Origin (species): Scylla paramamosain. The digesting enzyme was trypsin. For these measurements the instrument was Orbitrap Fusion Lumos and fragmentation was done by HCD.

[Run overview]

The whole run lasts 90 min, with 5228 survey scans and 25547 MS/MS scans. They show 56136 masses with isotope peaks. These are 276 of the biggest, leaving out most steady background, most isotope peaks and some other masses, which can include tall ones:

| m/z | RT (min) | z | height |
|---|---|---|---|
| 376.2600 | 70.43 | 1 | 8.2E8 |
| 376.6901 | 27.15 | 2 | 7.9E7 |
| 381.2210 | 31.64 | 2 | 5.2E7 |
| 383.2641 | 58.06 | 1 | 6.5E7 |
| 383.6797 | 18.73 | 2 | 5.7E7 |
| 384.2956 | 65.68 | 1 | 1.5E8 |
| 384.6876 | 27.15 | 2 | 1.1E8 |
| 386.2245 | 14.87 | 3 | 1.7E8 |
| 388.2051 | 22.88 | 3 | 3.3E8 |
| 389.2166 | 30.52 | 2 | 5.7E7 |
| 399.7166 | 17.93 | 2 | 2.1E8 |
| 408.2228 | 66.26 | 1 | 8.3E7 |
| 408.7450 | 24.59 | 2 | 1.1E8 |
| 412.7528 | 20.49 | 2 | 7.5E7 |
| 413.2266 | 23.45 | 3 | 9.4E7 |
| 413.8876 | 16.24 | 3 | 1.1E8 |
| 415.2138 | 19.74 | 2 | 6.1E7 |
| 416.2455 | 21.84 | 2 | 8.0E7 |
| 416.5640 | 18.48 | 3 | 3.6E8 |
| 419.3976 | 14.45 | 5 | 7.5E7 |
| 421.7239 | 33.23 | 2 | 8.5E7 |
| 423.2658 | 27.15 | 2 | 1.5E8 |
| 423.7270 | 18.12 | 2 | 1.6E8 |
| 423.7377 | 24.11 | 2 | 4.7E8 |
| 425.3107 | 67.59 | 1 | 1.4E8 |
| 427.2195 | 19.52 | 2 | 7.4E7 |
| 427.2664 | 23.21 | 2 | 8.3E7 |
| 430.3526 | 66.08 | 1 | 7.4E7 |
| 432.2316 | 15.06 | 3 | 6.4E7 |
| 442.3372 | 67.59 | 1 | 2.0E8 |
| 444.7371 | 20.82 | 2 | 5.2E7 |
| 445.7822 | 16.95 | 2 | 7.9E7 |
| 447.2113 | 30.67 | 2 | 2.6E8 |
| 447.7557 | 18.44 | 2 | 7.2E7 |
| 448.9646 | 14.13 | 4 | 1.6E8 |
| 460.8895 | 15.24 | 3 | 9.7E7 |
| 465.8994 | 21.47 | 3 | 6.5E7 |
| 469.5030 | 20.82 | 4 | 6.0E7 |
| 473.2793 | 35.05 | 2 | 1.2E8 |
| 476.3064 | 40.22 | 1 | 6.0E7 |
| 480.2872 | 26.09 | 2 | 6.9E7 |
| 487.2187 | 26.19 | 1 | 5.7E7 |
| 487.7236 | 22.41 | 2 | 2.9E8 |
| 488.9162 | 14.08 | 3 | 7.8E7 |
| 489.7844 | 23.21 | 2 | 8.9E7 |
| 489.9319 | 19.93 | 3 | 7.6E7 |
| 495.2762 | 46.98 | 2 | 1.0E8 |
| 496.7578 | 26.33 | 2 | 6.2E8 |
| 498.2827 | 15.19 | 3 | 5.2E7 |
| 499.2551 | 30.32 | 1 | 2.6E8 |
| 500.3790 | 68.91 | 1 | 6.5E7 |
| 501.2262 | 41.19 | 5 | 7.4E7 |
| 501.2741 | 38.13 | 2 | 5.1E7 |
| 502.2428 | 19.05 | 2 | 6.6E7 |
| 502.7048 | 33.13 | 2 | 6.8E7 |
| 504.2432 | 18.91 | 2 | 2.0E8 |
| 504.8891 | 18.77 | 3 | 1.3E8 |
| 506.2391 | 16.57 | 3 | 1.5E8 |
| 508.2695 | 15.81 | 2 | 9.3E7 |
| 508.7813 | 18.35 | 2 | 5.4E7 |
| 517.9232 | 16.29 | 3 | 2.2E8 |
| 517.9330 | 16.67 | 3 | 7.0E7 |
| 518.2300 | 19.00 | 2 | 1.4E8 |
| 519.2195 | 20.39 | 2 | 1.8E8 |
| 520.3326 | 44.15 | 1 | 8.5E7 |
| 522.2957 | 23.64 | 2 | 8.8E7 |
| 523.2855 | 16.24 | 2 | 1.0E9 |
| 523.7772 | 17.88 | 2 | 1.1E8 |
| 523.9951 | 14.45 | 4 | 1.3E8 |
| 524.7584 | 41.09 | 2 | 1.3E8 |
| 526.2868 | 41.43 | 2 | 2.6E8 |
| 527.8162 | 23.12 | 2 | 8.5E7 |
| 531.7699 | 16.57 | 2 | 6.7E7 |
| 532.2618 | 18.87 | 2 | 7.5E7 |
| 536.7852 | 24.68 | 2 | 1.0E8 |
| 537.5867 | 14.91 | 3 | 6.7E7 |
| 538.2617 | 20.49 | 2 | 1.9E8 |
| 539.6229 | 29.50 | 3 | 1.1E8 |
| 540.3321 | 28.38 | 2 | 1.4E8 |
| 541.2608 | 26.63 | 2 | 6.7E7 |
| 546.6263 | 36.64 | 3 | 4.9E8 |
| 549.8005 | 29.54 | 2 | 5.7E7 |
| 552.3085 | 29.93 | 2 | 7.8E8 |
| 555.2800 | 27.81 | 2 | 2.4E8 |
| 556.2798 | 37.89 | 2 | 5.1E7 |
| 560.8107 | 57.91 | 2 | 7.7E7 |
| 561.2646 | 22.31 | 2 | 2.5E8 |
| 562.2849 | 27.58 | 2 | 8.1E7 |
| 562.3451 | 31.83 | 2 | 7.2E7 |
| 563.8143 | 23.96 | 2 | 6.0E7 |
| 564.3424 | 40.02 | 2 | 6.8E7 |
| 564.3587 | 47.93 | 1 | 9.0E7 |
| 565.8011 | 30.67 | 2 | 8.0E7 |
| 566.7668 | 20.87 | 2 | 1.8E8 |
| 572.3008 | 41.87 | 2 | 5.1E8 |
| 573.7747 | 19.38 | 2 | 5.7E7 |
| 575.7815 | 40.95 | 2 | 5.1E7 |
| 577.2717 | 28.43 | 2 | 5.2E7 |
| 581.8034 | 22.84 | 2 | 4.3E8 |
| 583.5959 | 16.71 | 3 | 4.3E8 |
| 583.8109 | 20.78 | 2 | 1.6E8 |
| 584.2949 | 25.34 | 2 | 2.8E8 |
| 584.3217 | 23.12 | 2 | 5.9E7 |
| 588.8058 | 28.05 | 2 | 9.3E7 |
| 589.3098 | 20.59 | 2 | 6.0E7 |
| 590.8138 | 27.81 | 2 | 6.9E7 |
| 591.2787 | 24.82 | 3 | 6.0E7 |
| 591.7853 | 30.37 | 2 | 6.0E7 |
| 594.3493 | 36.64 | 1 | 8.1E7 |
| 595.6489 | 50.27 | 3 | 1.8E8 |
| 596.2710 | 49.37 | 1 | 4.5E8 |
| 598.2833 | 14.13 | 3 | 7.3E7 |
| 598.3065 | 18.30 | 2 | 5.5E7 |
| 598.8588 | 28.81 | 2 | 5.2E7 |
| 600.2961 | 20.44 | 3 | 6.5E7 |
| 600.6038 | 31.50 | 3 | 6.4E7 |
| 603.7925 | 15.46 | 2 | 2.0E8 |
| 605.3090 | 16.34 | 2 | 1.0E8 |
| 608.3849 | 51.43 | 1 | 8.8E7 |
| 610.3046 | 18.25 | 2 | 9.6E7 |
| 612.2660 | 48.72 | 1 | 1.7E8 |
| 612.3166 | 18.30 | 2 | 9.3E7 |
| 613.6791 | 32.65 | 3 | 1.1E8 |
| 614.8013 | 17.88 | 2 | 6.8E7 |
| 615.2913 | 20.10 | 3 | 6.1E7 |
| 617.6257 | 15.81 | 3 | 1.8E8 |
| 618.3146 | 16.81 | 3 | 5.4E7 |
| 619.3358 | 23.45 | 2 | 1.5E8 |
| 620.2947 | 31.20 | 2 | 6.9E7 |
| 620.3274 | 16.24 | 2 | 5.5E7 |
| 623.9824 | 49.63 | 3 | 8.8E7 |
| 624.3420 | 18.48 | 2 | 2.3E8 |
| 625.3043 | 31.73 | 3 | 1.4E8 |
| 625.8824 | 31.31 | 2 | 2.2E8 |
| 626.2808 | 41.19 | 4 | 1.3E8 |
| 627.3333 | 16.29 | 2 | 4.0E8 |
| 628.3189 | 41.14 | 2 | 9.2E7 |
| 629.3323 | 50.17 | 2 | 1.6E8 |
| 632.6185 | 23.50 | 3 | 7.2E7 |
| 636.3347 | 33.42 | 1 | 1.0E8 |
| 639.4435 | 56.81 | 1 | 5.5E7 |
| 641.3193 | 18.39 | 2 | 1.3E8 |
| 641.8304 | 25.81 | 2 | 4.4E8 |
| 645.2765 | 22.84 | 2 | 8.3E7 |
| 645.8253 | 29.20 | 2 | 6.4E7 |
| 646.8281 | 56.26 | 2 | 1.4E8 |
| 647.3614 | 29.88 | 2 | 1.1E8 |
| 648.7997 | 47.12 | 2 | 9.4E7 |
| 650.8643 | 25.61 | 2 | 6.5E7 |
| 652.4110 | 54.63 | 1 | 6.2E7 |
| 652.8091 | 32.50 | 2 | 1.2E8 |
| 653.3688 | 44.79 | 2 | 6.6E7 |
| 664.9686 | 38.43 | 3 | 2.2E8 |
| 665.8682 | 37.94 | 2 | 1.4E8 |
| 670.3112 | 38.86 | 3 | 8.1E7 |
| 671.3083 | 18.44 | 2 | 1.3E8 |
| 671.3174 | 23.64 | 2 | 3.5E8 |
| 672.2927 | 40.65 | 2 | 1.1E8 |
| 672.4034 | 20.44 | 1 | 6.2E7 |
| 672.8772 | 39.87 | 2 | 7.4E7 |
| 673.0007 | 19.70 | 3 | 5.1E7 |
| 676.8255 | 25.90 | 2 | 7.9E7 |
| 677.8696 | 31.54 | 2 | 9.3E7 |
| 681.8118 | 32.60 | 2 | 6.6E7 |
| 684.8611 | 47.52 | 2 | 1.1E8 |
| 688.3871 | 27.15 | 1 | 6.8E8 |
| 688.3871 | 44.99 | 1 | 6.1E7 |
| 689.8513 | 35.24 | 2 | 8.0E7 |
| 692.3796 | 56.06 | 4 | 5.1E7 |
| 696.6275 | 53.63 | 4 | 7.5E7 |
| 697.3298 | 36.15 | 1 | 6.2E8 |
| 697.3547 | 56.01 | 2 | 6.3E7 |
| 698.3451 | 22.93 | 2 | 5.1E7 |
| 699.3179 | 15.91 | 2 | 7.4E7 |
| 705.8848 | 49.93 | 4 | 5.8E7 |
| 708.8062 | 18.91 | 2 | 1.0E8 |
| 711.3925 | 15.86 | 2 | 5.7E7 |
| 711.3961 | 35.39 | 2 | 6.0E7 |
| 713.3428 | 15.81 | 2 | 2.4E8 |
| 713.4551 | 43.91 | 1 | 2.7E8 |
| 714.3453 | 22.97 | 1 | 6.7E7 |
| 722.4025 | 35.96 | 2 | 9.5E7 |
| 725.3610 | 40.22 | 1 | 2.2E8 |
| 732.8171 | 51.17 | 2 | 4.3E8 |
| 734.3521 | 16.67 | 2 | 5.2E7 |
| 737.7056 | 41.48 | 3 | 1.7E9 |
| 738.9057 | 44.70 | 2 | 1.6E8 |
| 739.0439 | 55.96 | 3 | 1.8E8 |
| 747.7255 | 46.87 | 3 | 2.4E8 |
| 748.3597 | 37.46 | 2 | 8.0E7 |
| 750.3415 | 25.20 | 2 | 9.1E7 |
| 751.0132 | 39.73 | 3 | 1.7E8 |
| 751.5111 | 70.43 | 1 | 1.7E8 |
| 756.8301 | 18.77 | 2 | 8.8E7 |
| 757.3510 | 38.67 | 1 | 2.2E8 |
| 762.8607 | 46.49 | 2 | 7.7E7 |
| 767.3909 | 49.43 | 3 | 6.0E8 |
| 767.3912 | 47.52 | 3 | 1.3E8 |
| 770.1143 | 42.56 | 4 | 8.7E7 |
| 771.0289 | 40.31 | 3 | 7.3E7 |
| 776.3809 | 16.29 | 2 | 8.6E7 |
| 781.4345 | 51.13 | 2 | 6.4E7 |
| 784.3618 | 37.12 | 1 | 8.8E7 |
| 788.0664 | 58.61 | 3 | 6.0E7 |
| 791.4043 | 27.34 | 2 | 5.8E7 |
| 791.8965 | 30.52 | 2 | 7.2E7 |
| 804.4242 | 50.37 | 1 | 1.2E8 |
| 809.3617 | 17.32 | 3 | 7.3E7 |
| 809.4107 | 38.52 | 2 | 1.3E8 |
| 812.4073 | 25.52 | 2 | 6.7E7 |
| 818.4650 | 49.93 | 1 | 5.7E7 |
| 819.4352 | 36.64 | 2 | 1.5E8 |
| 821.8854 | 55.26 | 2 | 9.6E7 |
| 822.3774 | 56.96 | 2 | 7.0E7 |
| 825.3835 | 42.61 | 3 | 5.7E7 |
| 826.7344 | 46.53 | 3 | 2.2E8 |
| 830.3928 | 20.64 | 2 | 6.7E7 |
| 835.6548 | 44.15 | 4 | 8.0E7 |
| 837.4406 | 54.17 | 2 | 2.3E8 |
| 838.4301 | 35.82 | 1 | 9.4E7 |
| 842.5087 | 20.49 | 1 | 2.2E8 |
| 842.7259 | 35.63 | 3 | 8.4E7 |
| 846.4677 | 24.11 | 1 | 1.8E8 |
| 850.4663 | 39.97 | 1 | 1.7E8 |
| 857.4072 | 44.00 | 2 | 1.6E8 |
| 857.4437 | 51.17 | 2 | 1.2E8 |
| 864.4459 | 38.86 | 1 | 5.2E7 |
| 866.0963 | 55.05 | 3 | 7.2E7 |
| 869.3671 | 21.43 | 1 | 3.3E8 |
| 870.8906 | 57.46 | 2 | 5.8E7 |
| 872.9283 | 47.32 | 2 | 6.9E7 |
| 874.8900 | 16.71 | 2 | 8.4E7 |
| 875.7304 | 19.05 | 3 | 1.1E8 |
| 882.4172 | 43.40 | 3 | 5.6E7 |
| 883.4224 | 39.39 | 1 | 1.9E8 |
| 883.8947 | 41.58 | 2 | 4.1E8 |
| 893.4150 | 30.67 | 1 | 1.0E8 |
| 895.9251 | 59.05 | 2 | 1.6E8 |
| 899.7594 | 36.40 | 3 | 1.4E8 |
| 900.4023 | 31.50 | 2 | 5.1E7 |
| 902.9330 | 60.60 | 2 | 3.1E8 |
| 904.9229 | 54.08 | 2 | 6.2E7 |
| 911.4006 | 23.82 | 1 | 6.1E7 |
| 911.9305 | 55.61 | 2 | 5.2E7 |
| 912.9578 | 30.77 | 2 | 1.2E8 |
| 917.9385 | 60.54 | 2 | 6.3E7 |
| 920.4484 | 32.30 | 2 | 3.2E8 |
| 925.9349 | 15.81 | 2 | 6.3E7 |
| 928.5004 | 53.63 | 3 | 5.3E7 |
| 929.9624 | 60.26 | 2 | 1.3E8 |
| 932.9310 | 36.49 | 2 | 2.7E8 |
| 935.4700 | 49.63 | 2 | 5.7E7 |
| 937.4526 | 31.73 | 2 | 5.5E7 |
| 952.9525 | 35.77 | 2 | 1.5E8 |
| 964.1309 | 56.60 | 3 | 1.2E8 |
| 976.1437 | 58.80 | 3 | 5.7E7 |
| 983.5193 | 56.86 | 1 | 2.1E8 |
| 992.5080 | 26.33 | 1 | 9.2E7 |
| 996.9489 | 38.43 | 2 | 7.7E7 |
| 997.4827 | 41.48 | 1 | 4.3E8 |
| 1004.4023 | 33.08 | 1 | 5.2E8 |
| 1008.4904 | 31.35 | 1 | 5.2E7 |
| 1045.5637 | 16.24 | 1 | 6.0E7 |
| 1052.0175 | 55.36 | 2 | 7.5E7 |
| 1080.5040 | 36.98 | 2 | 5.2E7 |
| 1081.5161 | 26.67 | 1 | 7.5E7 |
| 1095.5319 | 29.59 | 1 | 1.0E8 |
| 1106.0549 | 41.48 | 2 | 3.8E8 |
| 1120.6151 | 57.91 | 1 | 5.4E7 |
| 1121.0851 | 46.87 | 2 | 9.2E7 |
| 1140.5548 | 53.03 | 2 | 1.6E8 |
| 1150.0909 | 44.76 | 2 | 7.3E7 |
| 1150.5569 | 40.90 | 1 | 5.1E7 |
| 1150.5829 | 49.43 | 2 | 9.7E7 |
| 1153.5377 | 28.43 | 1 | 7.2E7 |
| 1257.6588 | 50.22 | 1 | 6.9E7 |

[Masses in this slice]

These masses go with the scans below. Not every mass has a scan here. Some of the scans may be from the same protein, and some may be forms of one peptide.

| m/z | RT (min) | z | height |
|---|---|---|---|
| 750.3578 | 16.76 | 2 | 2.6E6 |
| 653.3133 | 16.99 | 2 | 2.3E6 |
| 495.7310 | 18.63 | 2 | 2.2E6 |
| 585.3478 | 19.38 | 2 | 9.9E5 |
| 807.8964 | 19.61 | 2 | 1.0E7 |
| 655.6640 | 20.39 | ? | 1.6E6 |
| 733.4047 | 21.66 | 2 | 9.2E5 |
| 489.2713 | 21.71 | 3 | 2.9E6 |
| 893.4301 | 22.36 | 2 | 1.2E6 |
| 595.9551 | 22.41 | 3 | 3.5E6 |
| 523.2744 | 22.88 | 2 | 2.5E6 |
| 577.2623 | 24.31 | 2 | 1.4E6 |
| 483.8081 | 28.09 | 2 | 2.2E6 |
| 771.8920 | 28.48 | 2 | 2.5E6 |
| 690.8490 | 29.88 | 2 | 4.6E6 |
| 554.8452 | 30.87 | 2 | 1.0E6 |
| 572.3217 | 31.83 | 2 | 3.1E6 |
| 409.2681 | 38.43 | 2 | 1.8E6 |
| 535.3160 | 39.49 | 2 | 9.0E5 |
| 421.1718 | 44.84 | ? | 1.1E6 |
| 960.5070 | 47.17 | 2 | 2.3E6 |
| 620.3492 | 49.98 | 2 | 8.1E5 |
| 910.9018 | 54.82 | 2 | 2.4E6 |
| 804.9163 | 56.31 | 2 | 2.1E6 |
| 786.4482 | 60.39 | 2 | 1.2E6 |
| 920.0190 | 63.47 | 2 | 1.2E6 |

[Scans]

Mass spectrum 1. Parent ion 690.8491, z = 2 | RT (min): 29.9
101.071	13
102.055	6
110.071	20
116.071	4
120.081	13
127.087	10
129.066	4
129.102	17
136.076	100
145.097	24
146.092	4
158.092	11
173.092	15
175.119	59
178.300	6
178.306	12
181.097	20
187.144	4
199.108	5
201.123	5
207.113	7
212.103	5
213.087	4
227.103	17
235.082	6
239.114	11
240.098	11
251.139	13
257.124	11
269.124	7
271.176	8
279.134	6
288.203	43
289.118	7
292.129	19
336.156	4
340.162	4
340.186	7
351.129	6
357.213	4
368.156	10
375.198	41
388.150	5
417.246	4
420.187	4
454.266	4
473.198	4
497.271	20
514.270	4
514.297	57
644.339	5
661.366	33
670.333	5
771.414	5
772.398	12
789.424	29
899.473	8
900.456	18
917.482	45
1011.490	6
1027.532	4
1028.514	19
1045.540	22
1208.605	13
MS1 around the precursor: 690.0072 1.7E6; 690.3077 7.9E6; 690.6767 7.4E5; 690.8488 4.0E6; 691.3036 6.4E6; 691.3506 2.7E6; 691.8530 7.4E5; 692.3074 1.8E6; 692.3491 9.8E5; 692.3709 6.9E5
Candidate: TAYQQQFPELR
Reliability: high
Not ruled out: none
Assigned peaks: immonium Q = 101.071, immonium E = 102.055, immonium F = 120.081, immonium Y = 136.076, a2 = 145.097, y1-NH3 = 158.092, b2 = 173.092, y1 = 175.119, int. PE-CO = 199.108, int. PE = 227.103, int. QQ = 257.124, y2-NH3 = 271.176, y2 = 288.203, int. YQ = 292.129, b3 = 336.156, int. PEL = 340.186, y3 = 417.246, int. YQQ = 420.187, y4-NH3 = 497.271, y8-H2O++ = 514.270, y4 = 514.297, y5-NH3 = 644.339, y5 = 661.366, y6-H2O = 771.414, y6-NH3 = 772.398, y6 = 789.424, y7-H2O = 899.473, y7-NH3 = 900.456, y7 = 917.482, y8-H2O = 1027.532, y8-NH3 = 1028.514, y8 = 1045.540, y9 = 1208.605

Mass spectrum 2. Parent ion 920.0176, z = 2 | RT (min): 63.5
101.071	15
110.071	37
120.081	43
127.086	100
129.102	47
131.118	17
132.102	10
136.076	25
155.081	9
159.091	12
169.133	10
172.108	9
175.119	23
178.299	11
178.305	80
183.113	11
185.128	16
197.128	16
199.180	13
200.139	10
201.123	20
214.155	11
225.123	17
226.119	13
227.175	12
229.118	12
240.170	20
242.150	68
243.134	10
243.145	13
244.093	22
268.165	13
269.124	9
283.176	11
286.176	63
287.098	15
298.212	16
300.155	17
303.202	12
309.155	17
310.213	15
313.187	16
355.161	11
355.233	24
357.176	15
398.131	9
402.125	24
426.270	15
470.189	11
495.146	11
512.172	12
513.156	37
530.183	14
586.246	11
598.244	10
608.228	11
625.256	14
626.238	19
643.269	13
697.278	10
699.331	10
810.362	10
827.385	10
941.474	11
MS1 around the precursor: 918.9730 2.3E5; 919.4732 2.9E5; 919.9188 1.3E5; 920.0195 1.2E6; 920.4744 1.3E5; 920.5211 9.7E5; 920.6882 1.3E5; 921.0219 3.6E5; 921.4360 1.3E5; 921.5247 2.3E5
Candidate: no reliable match

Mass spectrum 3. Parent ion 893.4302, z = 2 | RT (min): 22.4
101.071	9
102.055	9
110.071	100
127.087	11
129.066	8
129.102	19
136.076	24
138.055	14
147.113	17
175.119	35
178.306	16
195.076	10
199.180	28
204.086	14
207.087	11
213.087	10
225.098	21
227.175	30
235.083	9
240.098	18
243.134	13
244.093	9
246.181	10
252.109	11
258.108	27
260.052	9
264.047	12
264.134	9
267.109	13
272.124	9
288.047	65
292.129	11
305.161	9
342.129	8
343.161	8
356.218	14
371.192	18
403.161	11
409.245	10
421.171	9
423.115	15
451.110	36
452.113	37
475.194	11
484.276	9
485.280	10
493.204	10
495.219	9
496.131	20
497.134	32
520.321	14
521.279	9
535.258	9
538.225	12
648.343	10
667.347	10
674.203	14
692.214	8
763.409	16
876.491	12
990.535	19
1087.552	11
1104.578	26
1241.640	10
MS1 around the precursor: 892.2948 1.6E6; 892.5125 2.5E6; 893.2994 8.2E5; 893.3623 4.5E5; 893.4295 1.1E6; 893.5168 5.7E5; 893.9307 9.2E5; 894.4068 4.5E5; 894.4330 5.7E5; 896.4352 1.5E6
Candidate: ETEANHNNINEVVFR
Reliability: high
Not ruled out: none
Assigned peaks: a1 = 102.055, immonium H = 110.071, y1 = 175.119, b2-H2O = 213.087, y2-NH3 = 305.161, b3-H2O = 342.129, int. NEV = 343.161, y4 = 520.321, y6 = 763.409, y7 = 876.491, y8 = 990.535, y9-NH3 = 1087.552, y9 = 1104.578, y10 = 1241.640

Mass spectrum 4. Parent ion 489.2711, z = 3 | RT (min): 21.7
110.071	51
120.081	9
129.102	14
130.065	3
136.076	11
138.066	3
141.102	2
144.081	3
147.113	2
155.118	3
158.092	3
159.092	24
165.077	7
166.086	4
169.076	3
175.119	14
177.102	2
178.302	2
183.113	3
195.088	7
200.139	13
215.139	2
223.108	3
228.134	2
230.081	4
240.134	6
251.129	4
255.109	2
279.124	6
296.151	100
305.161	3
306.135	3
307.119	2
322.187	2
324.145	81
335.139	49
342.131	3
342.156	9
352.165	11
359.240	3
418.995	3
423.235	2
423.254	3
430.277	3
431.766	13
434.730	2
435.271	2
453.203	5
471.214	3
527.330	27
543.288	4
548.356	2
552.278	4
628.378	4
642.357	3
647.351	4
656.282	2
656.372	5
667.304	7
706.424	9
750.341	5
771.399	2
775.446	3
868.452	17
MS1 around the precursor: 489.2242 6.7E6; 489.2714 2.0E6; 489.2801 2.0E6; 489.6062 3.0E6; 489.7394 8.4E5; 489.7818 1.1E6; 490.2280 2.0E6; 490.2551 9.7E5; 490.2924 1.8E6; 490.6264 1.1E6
Candidate: NLIEKPEDPAIAR
Reliability: fairly high
Not ruled out: none
Assigned peaks: y1-NH3 = 158.092, y1 = 175.119, a2 = 200.139, b2 = 228.134, y3 = 359.240, y4 = 430.277, y8++ = 434.730, y5 = 527.330, y6 = 642.357, y7 = 771.399, y8 = 868.452
Probable second peptide in the scan: DRGTLIFR (2+), giving y2 = 322.187, y3 = 435.271, b5 = 543.288, y4 = 548.356, b6 = 656.372, y6 = 706.424

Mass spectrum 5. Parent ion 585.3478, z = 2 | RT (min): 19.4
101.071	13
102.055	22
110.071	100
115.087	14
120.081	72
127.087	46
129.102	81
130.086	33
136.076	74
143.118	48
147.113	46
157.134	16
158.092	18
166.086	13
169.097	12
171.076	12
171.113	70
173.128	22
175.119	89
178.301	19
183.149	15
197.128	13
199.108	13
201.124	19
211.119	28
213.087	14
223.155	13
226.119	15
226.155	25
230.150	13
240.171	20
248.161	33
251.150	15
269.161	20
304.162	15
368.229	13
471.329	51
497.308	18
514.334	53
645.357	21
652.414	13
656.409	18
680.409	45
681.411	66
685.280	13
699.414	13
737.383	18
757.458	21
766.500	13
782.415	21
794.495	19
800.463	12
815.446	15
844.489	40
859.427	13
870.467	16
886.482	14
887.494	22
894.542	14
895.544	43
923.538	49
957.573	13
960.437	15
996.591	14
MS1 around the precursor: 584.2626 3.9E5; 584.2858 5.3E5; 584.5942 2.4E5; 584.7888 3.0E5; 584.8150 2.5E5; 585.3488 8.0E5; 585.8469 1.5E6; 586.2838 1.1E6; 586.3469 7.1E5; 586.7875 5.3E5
Candidate: ARPIIEIETK
Reliability: medium
Not ruled out: none
Assigned peaks: immonium E = 102.055, y1-H2O = 129.102, y1-NH3 = 130.086, y1 = 147.113, b2-NH3 = 211.119, y2-H2O = 230.150, y2 = 248.161, a6 = 652.414, b6 = 680.409

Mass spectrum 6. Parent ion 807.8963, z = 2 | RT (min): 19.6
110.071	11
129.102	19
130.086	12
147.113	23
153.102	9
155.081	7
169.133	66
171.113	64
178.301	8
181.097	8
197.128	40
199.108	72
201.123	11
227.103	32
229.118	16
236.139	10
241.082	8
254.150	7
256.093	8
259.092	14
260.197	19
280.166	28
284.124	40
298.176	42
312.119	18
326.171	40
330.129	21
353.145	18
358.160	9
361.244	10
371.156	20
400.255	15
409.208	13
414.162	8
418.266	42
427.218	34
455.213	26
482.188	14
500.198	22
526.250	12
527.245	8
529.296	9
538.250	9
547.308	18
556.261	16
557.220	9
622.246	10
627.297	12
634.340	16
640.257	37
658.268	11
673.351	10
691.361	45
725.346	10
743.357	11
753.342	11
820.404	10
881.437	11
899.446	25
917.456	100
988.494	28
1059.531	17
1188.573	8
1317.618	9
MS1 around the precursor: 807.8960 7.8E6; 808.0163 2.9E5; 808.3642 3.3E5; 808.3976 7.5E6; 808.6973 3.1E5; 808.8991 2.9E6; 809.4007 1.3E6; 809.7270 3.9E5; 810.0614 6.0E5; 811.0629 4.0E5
Candidate: TPVEEAAPEGSEGTLK
Reliability: high
Not ruled out: none
Assigned peaks: y1-H2O = 129.102, y1-NH3 = 130.086, y1 = 147.113, int. PV-CO = 169.133, a2 = 171.113, b2-H2O = 181.097, int. PV = 197.128, b2 = 199.108, int. VE-CO = 201.123, int. PE = 227.103, int. VE = 229.118, int. EE-H2O = 241.082, int. EE = 259.092, y2 = 260.197, b3-H2O = 280.166, int. PEG = 284.124, b3 = 298.176, int. EEA-H2O = 312.119, int. PVE = 326.171, int. EEA = 330.129, int. VEE = 358.160, y3 = 361.244, int. PEGS = 371.156, y4-H2O = 400.255, b4-H2O = 409.208, y4 = 418.266, b4 = 427.218, int. PVEE = 455.213, int. PEGSE = 500.198, int. PVEEA = 526.250, y5-H2O = 529.296, b5-H2O = 538.250, y5 = 547.308, b5 = 556.261, int. PEGSEG = 557.220, b6 = 627.297, y6 = 634.340, y7-H2O = 673.351, y7 = 691.361, y8 = 820.404, y9-H2O = 899.446, y9 = 917.456, y10 = 988.494, y11 = 1059.531, y12 = 1188.573, y13 = 1317.618

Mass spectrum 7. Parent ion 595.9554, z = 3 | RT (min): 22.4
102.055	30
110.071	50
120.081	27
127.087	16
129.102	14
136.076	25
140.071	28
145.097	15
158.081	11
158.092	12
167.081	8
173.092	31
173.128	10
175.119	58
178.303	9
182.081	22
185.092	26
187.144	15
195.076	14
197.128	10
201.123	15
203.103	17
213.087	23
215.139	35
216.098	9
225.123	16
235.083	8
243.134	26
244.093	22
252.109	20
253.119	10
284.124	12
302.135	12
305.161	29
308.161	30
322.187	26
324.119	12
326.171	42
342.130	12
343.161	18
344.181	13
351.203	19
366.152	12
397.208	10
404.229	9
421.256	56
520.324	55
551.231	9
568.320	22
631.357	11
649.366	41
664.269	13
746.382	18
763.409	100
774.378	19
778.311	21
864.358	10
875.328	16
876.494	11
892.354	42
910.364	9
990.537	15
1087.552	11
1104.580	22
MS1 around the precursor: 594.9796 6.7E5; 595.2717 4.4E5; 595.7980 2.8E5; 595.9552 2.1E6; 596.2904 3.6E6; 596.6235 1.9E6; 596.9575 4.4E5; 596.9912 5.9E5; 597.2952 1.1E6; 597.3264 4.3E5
Same neutral mass as scan 3, in a different charge state and at about the same time. Shared peaks include that scan's y1, y4, y6, y7, y8 and y9.
Candidate: ETEANHNNINEVVFR
Reliability: high
Not ruled out: none
Assigned peaks: a1 = 102.055, immonium H = 110.071, immonium F = 120.081, y1-NH3 = 158.092, y1 = 175.119, a2 = 203.103, b2-H2O = 213.087, int. NE-CO = 216.098, int. NE = 244.093, int. NH = 252.109, int. TEA-H2O = 284.124, int. TEA = 302.135, y2-NH3 = 305.161, y2 = 322.187, b3-H2O = 342.130, int. NEV = 343.161, int. NHN = 366.152, y3-NH3 = 404.229, y3 = 421.256, y4 = 520.324, y5-H2O = 631.357, y5 = 649.366, b6-H2O = 664.269, y6-NH3 = 746.382, y6 = 763.409, b7-H2O = 778.311, y7 = 876.494, b8-H2O = 892.354, b8 = 910.364, y8 = 990.537, y9-NH3 = 1087.552, y9 = 1104.580

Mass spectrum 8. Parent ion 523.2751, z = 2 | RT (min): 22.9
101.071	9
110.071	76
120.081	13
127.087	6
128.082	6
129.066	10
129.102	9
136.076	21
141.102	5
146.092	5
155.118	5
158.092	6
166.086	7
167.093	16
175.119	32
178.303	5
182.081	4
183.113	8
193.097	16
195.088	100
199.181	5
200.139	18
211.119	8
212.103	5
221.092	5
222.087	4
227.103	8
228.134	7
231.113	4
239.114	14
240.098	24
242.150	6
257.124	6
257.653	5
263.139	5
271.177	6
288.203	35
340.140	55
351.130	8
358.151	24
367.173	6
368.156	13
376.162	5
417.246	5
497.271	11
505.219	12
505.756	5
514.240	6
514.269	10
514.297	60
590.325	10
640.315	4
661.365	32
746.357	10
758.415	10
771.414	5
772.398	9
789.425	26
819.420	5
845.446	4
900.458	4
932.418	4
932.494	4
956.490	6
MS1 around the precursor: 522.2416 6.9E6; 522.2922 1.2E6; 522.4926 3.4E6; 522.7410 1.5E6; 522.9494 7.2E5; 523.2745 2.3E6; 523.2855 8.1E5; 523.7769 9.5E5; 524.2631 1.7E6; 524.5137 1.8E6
Relative to scan 1, this peptide measures about 335.15 Da lighter. The peaks in common include that scan's y1, y2, y3, y4, y5 and y6.
Candidate: QQQFPELR
Reliability: high
Not ruled out: none
Assigned peaks: a1 = 101.071, immonium F = 120.081, y1-NH3 = 158.092, y1 = 175.119, b2-H2O = 239.114, b2-NH3 = 240.098, b2 = 257.124, y4++ = 257.653, y2-NH3 = 271.177, y2 = 288.203, b3-H2O = 367.173, b3-NH3 = 368.156, y3 = 417.246, y4-NH3 = 497.271, b4-H2O = 514.240, prec-H2O++ = 514.269, y4 = 514.297, y5 = 661.365, y6-H2O = 771.414, y6-NH3 = 772.398, y6 = 789.425, y7-NH3 = 900.458

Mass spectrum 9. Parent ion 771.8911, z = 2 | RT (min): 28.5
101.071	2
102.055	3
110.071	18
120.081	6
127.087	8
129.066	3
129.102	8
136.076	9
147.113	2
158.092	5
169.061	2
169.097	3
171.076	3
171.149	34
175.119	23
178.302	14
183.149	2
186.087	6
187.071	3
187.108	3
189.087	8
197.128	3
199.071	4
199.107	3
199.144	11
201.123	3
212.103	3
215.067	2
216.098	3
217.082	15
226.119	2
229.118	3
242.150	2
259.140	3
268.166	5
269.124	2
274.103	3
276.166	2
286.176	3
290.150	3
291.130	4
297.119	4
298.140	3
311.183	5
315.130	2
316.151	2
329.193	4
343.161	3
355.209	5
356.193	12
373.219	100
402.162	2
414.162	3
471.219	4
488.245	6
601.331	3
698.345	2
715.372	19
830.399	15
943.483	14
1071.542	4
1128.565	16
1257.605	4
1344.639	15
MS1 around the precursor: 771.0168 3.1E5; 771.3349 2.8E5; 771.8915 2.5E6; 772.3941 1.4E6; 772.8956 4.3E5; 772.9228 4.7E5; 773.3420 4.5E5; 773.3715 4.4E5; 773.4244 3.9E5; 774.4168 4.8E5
Candidate: VVSEGQLDNIDPTR
Reliability: high
Not ruled out: none
Assigned peaks: immonium Q = 101.071, immonium E = 102.055, y1-NH3 = 158.092, int. EG-H2O = 169.061, int. VS-H2O = 169.097, a2 = 171.149, y1 = 175.119, int. GQ = 186.087, int. EG = 187.071, int. VS = 187.108, int. SE-CO = 189.087, int. SE-H2O = 199.071, int. PT = 199.107, b2 = 199.144, int. LD-CO = 201.123, int. SE = 217.082, int. LD = 229.118, int. QL = 242.150, y2-NH3 = 259.140, b3-H2O = 268.166, int. SEG = 274.103, y2 = 276.166, b3 = 286.176, int. EGQ-H2O = 297.119, int. VSE-H2O = 298.140, int. EGQ = 315.130, int. VSE = 316.151, int. LDN = 343.161, y3-H2O = 355.209, y3-NH3 = 356.193, y3 = 373.219, int. SEGQ = 402.162, y4-NH3 = 471.219, y4 = 488.245, y5 = 601.331, y6-NH3 = 698.345, y6 = 715.372, y7 = 830.399, y8 = 943.483, y9 = 1071.542, y10 = 1128.565, y11 = 1257.605, y12 = 1344.639

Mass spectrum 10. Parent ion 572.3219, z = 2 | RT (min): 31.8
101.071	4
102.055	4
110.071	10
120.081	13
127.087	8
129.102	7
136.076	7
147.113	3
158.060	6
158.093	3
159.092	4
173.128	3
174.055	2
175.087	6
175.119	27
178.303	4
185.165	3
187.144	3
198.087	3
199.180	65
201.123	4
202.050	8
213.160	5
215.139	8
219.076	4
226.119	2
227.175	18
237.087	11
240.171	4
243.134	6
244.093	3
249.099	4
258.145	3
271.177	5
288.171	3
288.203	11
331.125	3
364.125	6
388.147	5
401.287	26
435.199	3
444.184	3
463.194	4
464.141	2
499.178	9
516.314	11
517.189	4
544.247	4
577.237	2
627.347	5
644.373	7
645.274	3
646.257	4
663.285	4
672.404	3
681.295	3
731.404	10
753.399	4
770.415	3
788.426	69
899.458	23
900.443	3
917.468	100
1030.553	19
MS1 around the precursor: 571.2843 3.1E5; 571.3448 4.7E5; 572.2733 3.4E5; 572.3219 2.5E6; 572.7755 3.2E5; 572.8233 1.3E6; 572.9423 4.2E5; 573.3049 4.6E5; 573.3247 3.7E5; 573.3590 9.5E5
Candidate: LLEGSQDILR
Reliability: high
Not ruled out: none
Assigned peaks: immonium Q = 101.071, immonium E = 102.055, y1-NH3 = 158.093, y1 = 175.119, a2 = 199.180, int. LE-CO = 215.139, b2 = 227.175, int. LE = 243.134, int. QD = 244.093, y2-NH3 = 271.177, y2 = 288.203, int. SQD = 331.125, int. GSQD = 388.147, y3 = 401.287, y4 = 516.314, y5-NH3 = 627.347, y5 = 644.373, y6 = 731.404, y7-H2O = 770.415, y7 = 788.426, y8-H2O = 899.458, y8-NH3 = 900.443, y8 = 917.468, y9 = 1030.553

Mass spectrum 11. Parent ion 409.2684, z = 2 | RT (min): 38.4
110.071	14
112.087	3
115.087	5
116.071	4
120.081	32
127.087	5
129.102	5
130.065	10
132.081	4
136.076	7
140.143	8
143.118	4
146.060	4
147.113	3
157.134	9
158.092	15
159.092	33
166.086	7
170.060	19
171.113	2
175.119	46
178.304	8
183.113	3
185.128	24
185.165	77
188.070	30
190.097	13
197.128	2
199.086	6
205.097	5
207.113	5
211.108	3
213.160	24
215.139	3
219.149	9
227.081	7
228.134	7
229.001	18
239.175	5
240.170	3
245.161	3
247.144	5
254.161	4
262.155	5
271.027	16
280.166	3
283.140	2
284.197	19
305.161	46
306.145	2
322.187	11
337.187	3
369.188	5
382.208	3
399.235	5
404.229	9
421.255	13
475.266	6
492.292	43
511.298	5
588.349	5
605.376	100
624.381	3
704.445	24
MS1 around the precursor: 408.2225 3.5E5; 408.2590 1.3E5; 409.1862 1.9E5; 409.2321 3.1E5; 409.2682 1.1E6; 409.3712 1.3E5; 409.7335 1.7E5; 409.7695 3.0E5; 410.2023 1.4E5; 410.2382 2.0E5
Candidate: IVLAVFR
Reliability: high
Not ruled out: none
Assigned peaks: immonium R-NH3 = 112.087, immonium F = 120.081, int. AV-CO = 143.118, int. LA-CO = 157.134, y1-NH3 = 158.092, int. AV = 171.113, y1 = 175.119, int. LA = 185.128, a2 = 185.165, b2 = 213.160, int. VF-CO = 219.149, int. VF = 247.144, int. VLA = 284.197, y2-NH3 = 305.161, y2 = 322.187, y3-NH3 = 404.229, y3 = 421.255, y4-NH3 = 475.266, y4 = 492.292, y5-NH3 = 588.349, y5 = 605.376, y6 = 704.445

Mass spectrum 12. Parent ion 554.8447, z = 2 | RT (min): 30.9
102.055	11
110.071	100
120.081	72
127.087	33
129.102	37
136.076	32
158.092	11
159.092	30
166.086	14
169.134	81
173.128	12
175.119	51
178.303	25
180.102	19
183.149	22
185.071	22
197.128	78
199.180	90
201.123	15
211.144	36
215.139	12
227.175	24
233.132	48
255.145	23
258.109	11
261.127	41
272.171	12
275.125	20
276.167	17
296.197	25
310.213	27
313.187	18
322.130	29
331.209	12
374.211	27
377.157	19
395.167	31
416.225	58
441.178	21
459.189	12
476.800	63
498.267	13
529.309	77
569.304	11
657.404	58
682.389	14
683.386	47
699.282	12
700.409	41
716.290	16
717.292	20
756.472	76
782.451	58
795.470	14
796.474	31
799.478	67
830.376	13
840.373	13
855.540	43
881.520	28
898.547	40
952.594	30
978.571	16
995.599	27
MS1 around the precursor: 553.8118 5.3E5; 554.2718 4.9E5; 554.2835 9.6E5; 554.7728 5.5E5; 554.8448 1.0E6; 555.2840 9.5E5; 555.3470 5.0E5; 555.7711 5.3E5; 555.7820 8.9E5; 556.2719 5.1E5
Candidate: IPVVK[Carbamyl]LGSPR
Reliability: fairly high
Not ruled out: none
Assigned peaks: y1-NH3 = 158.092, y1 = 175.119, a2 = 183.149, b2 = 211.144, y2-NH3 = 255.145, y2 = 272.171, int. PVV = 296.197, b3 = 310.213, y4 = 416.225, y5 = 529.309, y6-NH3 = 683.386, y6 = 700.409, y7-NH3 = 782.451, y7 = 799.478, y8-NH3 = 881.520, y8 = 898.547, y9-NH3 = 978.571, y9 = 995.599

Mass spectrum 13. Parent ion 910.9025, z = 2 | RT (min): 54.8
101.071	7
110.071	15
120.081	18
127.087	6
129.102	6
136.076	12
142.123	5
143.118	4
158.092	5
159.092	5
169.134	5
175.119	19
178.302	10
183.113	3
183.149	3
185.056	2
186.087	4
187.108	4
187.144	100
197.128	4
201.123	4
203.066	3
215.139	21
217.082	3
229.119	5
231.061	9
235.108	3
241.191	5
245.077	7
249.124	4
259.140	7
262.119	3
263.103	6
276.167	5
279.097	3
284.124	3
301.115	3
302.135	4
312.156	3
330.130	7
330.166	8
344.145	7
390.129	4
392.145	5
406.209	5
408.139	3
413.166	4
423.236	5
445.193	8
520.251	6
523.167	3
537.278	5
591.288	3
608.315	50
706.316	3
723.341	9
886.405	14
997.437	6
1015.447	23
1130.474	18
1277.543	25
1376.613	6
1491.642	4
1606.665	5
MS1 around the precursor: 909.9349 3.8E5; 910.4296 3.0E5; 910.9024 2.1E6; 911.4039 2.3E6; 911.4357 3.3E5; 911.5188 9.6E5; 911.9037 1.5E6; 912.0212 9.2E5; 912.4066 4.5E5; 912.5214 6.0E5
Candidate: TIDDVFDEYDANFTR
Reliability: high
Not ruled out: none
Assigned peaks: immonium F = 120.081, immonium Y = 136.076, y1-NH3 = 158.092, y1 = 175.119, int. AN = 186.087, a2 = 187.144, b2-H2O = 197.128, int. ID-CO = 201.123, int. DD-CO = 203.066, b2 = 215.139, int. DE-CO = 217.082, int. ID = 229.119, int. DD = 231.061, int. FD-CO = 235.108, int. DE = 245.077, int. FT = 249.124, y2-NH3 = 259.140, int. NF = 262.119, int. FD = 263.103, y2 = 276.167, int. YD = 279.097, int. DAN = 301.115, b3-H2O = 312.156, int. DDV = 330.130, b3 = 330.166, int. IDD = 344.145, int. DEY-H2O = 390.129, int. FDE = 392.145, y3-NH3 = 406.209, int. DEY = 408.139, y3 = 423.236, b4 = 445.193, y4-NH3 = 520.251, int. DEYD = 523.167, y4 = 537.278, y5-NH3 = 591.288, y5 = 608.315, y6-NH3 = 706.316, y6 = 723.341, y7 = 886.405, y8-H2O = 997.437, y8 = 1015.447, y9 = 1130.474, y10 = 1277.543, y11 = 1376.613, y12 = 1491.642, y13 = 1606.665

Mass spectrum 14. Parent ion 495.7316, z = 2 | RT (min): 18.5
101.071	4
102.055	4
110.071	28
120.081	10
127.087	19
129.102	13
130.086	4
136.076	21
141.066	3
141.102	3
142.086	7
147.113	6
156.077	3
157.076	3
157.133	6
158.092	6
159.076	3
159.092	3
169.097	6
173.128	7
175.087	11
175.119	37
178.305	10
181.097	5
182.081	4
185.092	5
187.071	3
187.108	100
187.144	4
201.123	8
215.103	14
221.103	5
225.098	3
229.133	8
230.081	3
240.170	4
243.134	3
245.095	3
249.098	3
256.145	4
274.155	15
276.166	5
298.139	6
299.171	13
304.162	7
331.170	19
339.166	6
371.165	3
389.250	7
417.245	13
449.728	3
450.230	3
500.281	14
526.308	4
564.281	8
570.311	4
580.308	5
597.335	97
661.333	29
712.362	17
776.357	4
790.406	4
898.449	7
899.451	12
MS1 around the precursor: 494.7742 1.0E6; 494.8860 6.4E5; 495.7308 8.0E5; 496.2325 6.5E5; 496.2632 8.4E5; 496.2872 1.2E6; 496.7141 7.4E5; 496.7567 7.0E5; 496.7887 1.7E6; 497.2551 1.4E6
Candidate: DVDPM[Oxidation]LER
Reliability: high
Not ruled out: none
Assigned peaks: immonium E = 102.055, y1-NH3 = 158.092, y1 = 175.119, a2 = 187.108, b2 = 215.103, y5-CH4SO++ = 299.171, y2 = 304.162, y5++ = 331.170, y3 = 417.245, y4-CH4SO = 500.281, y4 = 564.281, y5-CH4SO = 597.335, y5 = 661.333, y6-CH4SO = 712.362, y6 = 776.357

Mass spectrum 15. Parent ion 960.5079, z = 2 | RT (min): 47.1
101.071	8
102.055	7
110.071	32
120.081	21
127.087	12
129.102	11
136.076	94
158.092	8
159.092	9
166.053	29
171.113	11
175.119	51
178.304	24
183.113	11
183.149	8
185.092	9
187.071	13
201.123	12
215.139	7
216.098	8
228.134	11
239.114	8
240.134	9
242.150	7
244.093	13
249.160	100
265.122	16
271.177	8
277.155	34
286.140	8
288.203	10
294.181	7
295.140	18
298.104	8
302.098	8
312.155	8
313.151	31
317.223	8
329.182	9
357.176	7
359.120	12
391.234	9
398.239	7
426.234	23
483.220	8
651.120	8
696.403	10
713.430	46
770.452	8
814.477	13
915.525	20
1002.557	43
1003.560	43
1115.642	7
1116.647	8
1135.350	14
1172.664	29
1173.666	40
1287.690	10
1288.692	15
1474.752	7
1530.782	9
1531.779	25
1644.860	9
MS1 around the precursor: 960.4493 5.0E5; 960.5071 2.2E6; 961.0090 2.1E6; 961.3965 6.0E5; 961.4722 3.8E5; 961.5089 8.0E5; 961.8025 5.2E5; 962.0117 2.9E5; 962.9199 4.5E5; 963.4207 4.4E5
Candidate: IYLGGEDGLSTTPSQIIR
Reliability: high
Not ruled out: none
Assigned peaks: immonium Q = 101.071, immonium E = 102.055, immonium Y = 136.076, y1-NH3 = 158.092, int. LG = 171.113, y1 = 175.119, int. LS-H2O = 183.113, int. PS = 185.092, int. GE = 187.071, int. LS = 201.123, int. SQ = 216.098, int. LGG = 228.134, int. QI = 242.150, int. GGE = 244.093, a2 = 249.160, y2-NH3 = 271.177, b2 = 277.155, int. DGL = 286.140, y2 = 288.203, int. PSQ-H2O = 295.140, int. GED = 302.098, int. PSQ = 313.151, int. SQI = 329.182, int. LGGE = 357.176, int. GGED = 359.120, int. PSQI = 426.234, y6-NH3 = 696.403, y6 = 713.430, y7 = 814.477, y8 = 915.525, y9 = 1002.557, y9 isotope = 1003.560, y10 = 1115.642, y10 isotope = 1116.647, y11 = 1172.664, y11 isotope = 1173.666, y12 = 1287.690, y15 = 1530.782

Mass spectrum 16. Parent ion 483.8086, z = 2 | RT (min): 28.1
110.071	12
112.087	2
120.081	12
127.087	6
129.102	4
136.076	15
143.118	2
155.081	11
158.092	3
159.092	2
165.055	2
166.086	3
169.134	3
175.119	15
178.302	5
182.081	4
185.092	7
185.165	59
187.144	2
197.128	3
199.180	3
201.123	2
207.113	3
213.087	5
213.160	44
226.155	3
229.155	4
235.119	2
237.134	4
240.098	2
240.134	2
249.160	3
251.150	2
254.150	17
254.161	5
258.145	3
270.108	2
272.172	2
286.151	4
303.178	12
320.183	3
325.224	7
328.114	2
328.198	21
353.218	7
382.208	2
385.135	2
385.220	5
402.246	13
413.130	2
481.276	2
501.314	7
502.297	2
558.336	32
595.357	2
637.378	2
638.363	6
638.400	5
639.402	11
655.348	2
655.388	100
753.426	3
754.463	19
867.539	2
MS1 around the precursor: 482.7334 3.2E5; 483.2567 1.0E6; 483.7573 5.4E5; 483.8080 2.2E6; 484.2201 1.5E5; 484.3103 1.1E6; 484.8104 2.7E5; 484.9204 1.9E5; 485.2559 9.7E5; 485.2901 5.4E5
Candidate: VIVPGVVGAR
Reliability: high
Not ruled out: none
Assigned peaks: immonium R-NH3 = 112.087, int. PG-CO = 127.087, int. PG = 155.081, y1-NH3 = 158.092, int. VP-CO = 169.134, y1 = 175.119, a2 = 185.165, int. VP = 197.128, b2 = 213.160, int. VPG = 254.150, y3-NH3 = 286.151, y3 = 303.178, y7++ = 328.198, int. VPGV = 353.218, y4-NH3 = 385.220, y4 = 402.246, int. PGVVGA = 481.276, y5 = 501.314, y6 = 558.336, y7-NH3 = 638.363, y7 = 655.388, y8 = 754.463, y9 = 867.539

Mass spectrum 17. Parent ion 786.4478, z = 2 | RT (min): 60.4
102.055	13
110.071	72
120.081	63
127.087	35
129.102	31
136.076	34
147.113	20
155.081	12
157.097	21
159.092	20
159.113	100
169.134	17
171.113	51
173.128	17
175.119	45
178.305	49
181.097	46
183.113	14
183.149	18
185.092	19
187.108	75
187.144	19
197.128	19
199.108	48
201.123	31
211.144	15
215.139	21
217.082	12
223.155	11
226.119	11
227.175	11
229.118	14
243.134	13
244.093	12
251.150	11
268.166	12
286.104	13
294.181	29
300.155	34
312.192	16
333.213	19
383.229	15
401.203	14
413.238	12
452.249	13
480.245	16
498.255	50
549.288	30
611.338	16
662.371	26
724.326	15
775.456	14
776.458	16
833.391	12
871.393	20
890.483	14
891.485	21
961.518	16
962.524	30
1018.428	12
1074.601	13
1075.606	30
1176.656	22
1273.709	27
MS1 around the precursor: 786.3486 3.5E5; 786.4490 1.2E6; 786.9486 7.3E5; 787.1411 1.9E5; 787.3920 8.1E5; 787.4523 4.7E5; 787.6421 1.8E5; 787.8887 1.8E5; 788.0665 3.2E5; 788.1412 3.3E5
Candidate: SVIPTLADILSESVK
Reliability: high
Not ruled out: none
Assigned peaks: immonium E = 102.055, y1-H2O = 129.102, y1 = 147.113, a2 = 159.113, b2 = 187.108, int. IPT-H2O = 294.181, int. LAD = 300.155, int. IPT = 312.192, y3 = 333.213, int. PTLA = 383.229, int. TLAD = 401.203, int. LADI = 413.238, int. PTLAD = 498.255, y5 = 549.288, int. PTLADI = 611.338, y6 = 662.371, y7 = 775.456, y8 = 890.483, y9 = 961.518, y10 = 1074.601

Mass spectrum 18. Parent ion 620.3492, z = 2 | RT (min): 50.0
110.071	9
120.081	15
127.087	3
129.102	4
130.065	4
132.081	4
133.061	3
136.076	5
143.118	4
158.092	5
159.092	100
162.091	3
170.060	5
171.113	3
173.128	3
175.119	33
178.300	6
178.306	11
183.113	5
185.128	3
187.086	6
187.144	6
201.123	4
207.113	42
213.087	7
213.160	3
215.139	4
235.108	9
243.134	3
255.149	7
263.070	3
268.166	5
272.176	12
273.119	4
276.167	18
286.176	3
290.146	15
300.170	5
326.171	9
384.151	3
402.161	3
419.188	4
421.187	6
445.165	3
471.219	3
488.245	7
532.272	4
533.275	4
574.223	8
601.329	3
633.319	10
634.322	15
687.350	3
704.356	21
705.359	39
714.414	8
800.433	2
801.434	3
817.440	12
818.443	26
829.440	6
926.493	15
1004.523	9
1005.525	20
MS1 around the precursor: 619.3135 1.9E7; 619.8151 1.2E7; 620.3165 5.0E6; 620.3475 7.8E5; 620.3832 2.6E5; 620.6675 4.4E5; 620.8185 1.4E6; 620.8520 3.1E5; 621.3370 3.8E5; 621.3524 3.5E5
Candidate: VTLPDLLPDTR
Reliability: high
Not ruled out: none
Assigned peaks: y1-NH3 = 158.092, a2 = 173.128, y1 = 175.119, b2-H2O = 183.113, b2 = 201.123, y2 = 276.167, y4-NH3 = 471.219, y4 = 488.245, y5 = 601.329, y6 = 714.414, y7 = 829.440, y8 = 926.493

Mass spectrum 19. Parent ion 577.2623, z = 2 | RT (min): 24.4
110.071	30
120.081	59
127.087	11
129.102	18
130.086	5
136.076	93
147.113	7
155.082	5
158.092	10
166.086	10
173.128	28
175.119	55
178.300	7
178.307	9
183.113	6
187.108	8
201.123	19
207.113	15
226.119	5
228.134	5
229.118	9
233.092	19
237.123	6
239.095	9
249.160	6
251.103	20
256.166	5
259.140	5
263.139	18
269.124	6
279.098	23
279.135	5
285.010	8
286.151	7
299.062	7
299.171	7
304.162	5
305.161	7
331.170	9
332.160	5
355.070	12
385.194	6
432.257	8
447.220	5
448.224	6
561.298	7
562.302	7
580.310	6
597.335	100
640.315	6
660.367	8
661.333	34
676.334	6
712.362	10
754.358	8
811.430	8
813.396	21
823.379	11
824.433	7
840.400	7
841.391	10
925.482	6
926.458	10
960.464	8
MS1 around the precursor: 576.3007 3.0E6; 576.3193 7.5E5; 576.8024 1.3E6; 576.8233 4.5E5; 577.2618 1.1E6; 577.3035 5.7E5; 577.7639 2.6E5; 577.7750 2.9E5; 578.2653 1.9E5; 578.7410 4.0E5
Relative to scan 14, this peptide measures about 163.06 Da heavier. The peaks in common include scan 14's y1, y2, y5 and y5++.
Candidate: YDVDPM[Oxidation]LER
Reliability: high
Not ruled out: none
Assigned peaks: immonium Y = 136.076, y1-NH3 = 158.092, y1 = 175.119, a2 = 251.103, b2 = 279.098, y2-H2O = 286.151, y5-CH4SO++ = 299.171, y2 = 304.162, y5++ = 331.170, y5-CH4SO = 597.335, y5 = 661.333, y6-CH4SO = 712.362, y7-CH4SO = 811.430, y8-CH4SO = 926.458

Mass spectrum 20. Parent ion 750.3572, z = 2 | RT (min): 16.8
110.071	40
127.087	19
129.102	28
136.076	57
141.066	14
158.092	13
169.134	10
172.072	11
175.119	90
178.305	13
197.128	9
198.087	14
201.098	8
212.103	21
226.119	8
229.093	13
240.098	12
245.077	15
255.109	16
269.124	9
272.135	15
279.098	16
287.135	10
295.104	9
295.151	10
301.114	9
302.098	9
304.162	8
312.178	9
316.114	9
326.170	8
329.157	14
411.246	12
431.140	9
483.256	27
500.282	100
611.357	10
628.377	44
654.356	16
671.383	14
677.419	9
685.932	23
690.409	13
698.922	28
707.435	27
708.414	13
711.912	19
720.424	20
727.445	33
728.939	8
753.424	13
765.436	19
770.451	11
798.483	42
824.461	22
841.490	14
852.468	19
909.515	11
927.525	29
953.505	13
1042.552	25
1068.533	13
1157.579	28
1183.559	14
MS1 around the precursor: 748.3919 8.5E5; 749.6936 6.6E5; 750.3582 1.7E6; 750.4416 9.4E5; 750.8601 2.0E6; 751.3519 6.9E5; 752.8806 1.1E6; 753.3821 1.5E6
Candidate: unidentified

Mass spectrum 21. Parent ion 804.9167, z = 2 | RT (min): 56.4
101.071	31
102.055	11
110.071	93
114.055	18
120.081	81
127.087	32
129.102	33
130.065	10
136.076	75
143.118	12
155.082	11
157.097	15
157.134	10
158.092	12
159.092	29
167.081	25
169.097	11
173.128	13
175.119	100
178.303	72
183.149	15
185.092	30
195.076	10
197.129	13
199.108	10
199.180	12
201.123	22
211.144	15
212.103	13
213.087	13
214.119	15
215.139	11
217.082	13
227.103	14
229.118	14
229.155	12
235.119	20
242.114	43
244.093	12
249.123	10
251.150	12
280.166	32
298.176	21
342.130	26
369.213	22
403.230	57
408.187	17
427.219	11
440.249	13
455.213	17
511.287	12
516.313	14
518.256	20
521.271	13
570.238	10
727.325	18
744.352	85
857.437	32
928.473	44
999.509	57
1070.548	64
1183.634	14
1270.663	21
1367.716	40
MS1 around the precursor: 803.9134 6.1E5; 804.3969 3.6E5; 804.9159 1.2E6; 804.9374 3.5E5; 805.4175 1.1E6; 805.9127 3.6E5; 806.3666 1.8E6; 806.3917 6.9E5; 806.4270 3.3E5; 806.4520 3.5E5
Candidate: [Acetyl]-AQPSLAAALPEDIDR
Reliability: high
Not ruled out: none
Assigned peaks: immonium Q = 101.071, immonium E = 102.055, b1 = 114.055, y1-NH3 = 158.092, y1 = 175.119, a2 = 214.119, b2 = 242.114, int. PSL-H2O = 280.166, int. PSL = 298.176, int. PED = 342.130, int. PSLA = 369.213, y3 = 403.230, b4-H2O = 408.187, int. PSLAA = 440.249, int. LPED = 455.213, int. PSLAAA = 511.287, y4 = 518.256, b5-H2O = 521.271, int. PEDID = 570.238, y6-NH3 = 727.325, y6 = 744.352, y7 = 857.437, y8 = 928.473, y9 = 999.509, y10 = 1070.548, y11 = 1183.634, y12 = 1270.663, y13 = 1367.716

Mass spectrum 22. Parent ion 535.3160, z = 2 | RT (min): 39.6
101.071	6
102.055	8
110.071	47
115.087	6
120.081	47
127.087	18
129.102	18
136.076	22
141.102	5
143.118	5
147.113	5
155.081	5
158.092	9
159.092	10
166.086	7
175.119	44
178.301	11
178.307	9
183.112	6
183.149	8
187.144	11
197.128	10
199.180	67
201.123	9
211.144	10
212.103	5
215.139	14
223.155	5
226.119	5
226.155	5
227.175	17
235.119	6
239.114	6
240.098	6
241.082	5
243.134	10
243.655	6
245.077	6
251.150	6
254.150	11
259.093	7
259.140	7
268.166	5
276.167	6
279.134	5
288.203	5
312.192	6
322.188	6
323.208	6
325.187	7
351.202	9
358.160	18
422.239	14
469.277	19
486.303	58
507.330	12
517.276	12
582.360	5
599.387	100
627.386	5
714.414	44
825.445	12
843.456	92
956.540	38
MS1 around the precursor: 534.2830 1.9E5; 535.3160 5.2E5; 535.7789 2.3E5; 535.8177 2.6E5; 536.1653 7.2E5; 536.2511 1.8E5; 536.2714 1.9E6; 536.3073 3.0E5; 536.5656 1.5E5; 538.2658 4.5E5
Candidate: ILEDLPLTR
Reliability: high
Not ruled out: none
Assigned peaks: immonium E = 102.055, y1-NH3 = 158.092, y1 = 175.119, int. LP-CO = 183.149, int. LT-CO = 187.144, int. LT-H2O = 197.128, a2 = 199.180, int. LP = 211.144, int. LT = 215.139, b2 = 227.175, int. LE = 243.134, y4++ = 243.655, int. ED = 245.077, y2-NH3 = 259.140, y2 = 276.167, int. PLT = 312.192, int. LED = 358.160, y4-NH3 = 469.277, y4 = 486.303, y5-NH3 = 582.360, y5 = 599.387, y6 = 714.414, y7-H2O = 825.445, y7 = 843.456, y8 = 956.540

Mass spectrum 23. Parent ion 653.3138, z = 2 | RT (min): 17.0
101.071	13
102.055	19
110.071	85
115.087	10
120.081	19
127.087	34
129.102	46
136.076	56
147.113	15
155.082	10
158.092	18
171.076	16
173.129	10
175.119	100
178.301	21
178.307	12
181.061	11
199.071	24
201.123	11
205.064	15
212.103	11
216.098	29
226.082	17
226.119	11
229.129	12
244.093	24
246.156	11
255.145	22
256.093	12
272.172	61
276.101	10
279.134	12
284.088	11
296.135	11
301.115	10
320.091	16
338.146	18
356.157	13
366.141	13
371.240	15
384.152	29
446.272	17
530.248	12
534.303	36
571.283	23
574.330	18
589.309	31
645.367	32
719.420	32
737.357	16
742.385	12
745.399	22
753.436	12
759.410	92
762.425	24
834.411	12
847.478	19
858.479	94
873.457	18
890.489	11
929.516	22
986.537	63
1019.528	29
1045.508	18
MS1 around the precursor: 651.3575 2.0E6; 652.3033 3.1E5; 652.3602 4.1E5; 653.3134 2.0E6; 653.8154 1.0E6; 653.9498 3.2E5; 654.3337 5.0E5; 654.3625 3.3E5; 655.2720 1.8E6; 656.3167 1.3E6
Candidate: GDM[Oxidation]GAVNAQSLAR
Reliability: high
Not ruled out: none
Assigned peaks: immonium Q = 101.071, y1-NH3 = 158.092, y1 = 175.119, y2-NH3 = 229.129, y2 = 246.156, b3-CH4SO = 256.093, int. M[Oxidation]GA = 276.101, b3 = 320.091, b5-CH4SO = 384.152, y4 = 446.272, y5 = 574.330, y6 = 645.367, y7-NH3 = 742.385, y7 = 759.410, y8 = 858.479, y9 = 929.516, y10 = 986.537

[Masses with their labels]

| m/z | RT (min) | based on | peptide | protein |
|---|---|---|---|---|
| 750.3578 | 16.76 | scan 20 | unassigned | - |
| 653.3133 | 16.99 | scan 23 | GDM[Oxidation]GAVNAQSLAR | Purple acid phosphatase (A0AAW0TAX0) |
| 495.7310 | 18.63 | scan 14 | DVDPM[Oxidation]LER | FZ domain-containing protein (A0AAW0U9H5) |
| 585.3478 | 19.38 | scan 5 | ARPIIEIETK (uncertain) | Integrin alpha-2 domain-containing protein (A0AAW0TUQ6), if the peptide is right |
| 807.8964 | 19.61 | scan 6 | TPVEEAAPEGSEGTLK | FZ domain-containing protein (A0AAW0U9H5) |
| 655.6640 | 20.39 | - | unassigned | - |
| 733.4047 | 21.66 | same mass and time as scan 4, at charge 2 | NLIEKPEDPAIAR | V-type proton ATPase subunit H (A0AAW0TSM3) |
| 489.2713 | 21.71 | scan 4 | NLIEKPEDPAIAR | V-type proton ATPase subunit H (A0AAW0TSM3) |
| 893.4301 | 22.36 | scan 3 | ETEANHNNINEVVFR | FZ domain-containing protein (A0AAW0U9H5) |
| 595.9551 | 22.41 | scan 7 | ETEANHNNINEVVFR | FZ domain-containing protein (A0AAW0U9H5) |
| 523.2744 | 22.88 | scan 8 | QQQFPELR | Endophilin-A (A0AAW0U6B2) |
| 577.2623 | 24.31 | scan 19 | YDVDPM[Oxidation]LER | FZ domain-containing protein (A0AAW0U9H5) |
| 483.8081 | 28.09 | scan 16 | VIVPGVVGAR | Sulfite oxidase (A0AAW0TIW0) |
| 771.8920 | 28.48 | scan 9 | VVSEGQLDNIDPTR | Integrin alpha-2 domain-containing protein (A0AAW0TUQ6) |
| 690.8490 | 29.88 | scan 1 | TAYQQQFPELR | Endophilin-A (A0AAW0U6B2) |
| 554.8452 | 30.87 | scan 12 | IPVVK[Carbamyl]LGSPR | Integrin alpha-2 domain-containing protein (A0AAW0TUQ6) |
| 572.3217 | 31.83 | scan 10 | LLEGSQDILR | Integrin alpha-2 domain-containing protein (A0AAW0TUQ6) |
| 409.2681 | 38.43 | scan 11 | IVLAVFR | V-type proton ATPase subunit H (A0AAW0TSM3) |
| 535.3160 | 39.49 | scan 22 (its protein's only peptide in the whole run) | ILEDLPLTR | Ig-like domain-containing protein (A0AAW0UNK7) (rests on one peptide) |
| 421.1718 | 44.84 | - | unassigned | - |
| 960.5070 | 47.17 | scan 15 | IYLGGEDGLSTTPSQIIR | Integrin alpha-2 domain-containing protein (A0AAW0TUQ6) |
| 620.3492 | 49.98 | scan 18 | VTLPDLLPDTR | Purple acid phosphatase (A0AAW0TAX0) |
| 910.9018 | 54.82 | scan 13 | TIDDVFDEYDANFTR | Endophilin-A (A0AAW0U6B2) |
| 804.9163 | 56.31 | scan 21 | [Acetyl]-AQPSLAAALPEDIDR | V-type proton ATPase subunit H (A0AAW0TSM3) |
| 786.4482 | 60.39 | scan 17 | SVIPTLADILSESVK | V-type proton ATPase subunit H (A0AAW0TSM3) |
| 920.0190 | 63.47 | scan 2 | unassigned | - |

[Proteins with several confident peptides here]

- Scans 1, 8 and 13: 3 peptides of Endophilin-A (O3P69_006567, A0AAW0U6B2). These scans cover residues 110-124 and 198-208 of its 582 residues.
- Scans 3, 6, 7, 14 and 19: 4 peptides of FZ domain-containing protein (O3P69_004979, A0AAW0U9H5). These scans cover residues 100-114, 119-127 and 404-419 of its 659 residues.
- Scans 4, 11, 17 and 21: 4 peptides of V-type proton ATPase subunit H (O3P69_010404, A0AAW0TSM3). These scans cover residues 2-16, 252-266 and 272-291 of its 470 residues.
- Scans 9, 10, 12 and 15: 4 peptides of Integrin alpha-2 domain-containing protein (O3P69_010183, A0AAW0TUQ6). These scans cover residues 30-39, 432-449, 504-517 and 604-613 of its 1758 residues. Scan 5 may belong here too.
- Scans 18 and 23: 2 peptides of Purple acid phosphatase (O3P69_009319, A0AAW0TAX0). These scans cover residues 120-130 and 164-176 of its 471 residues.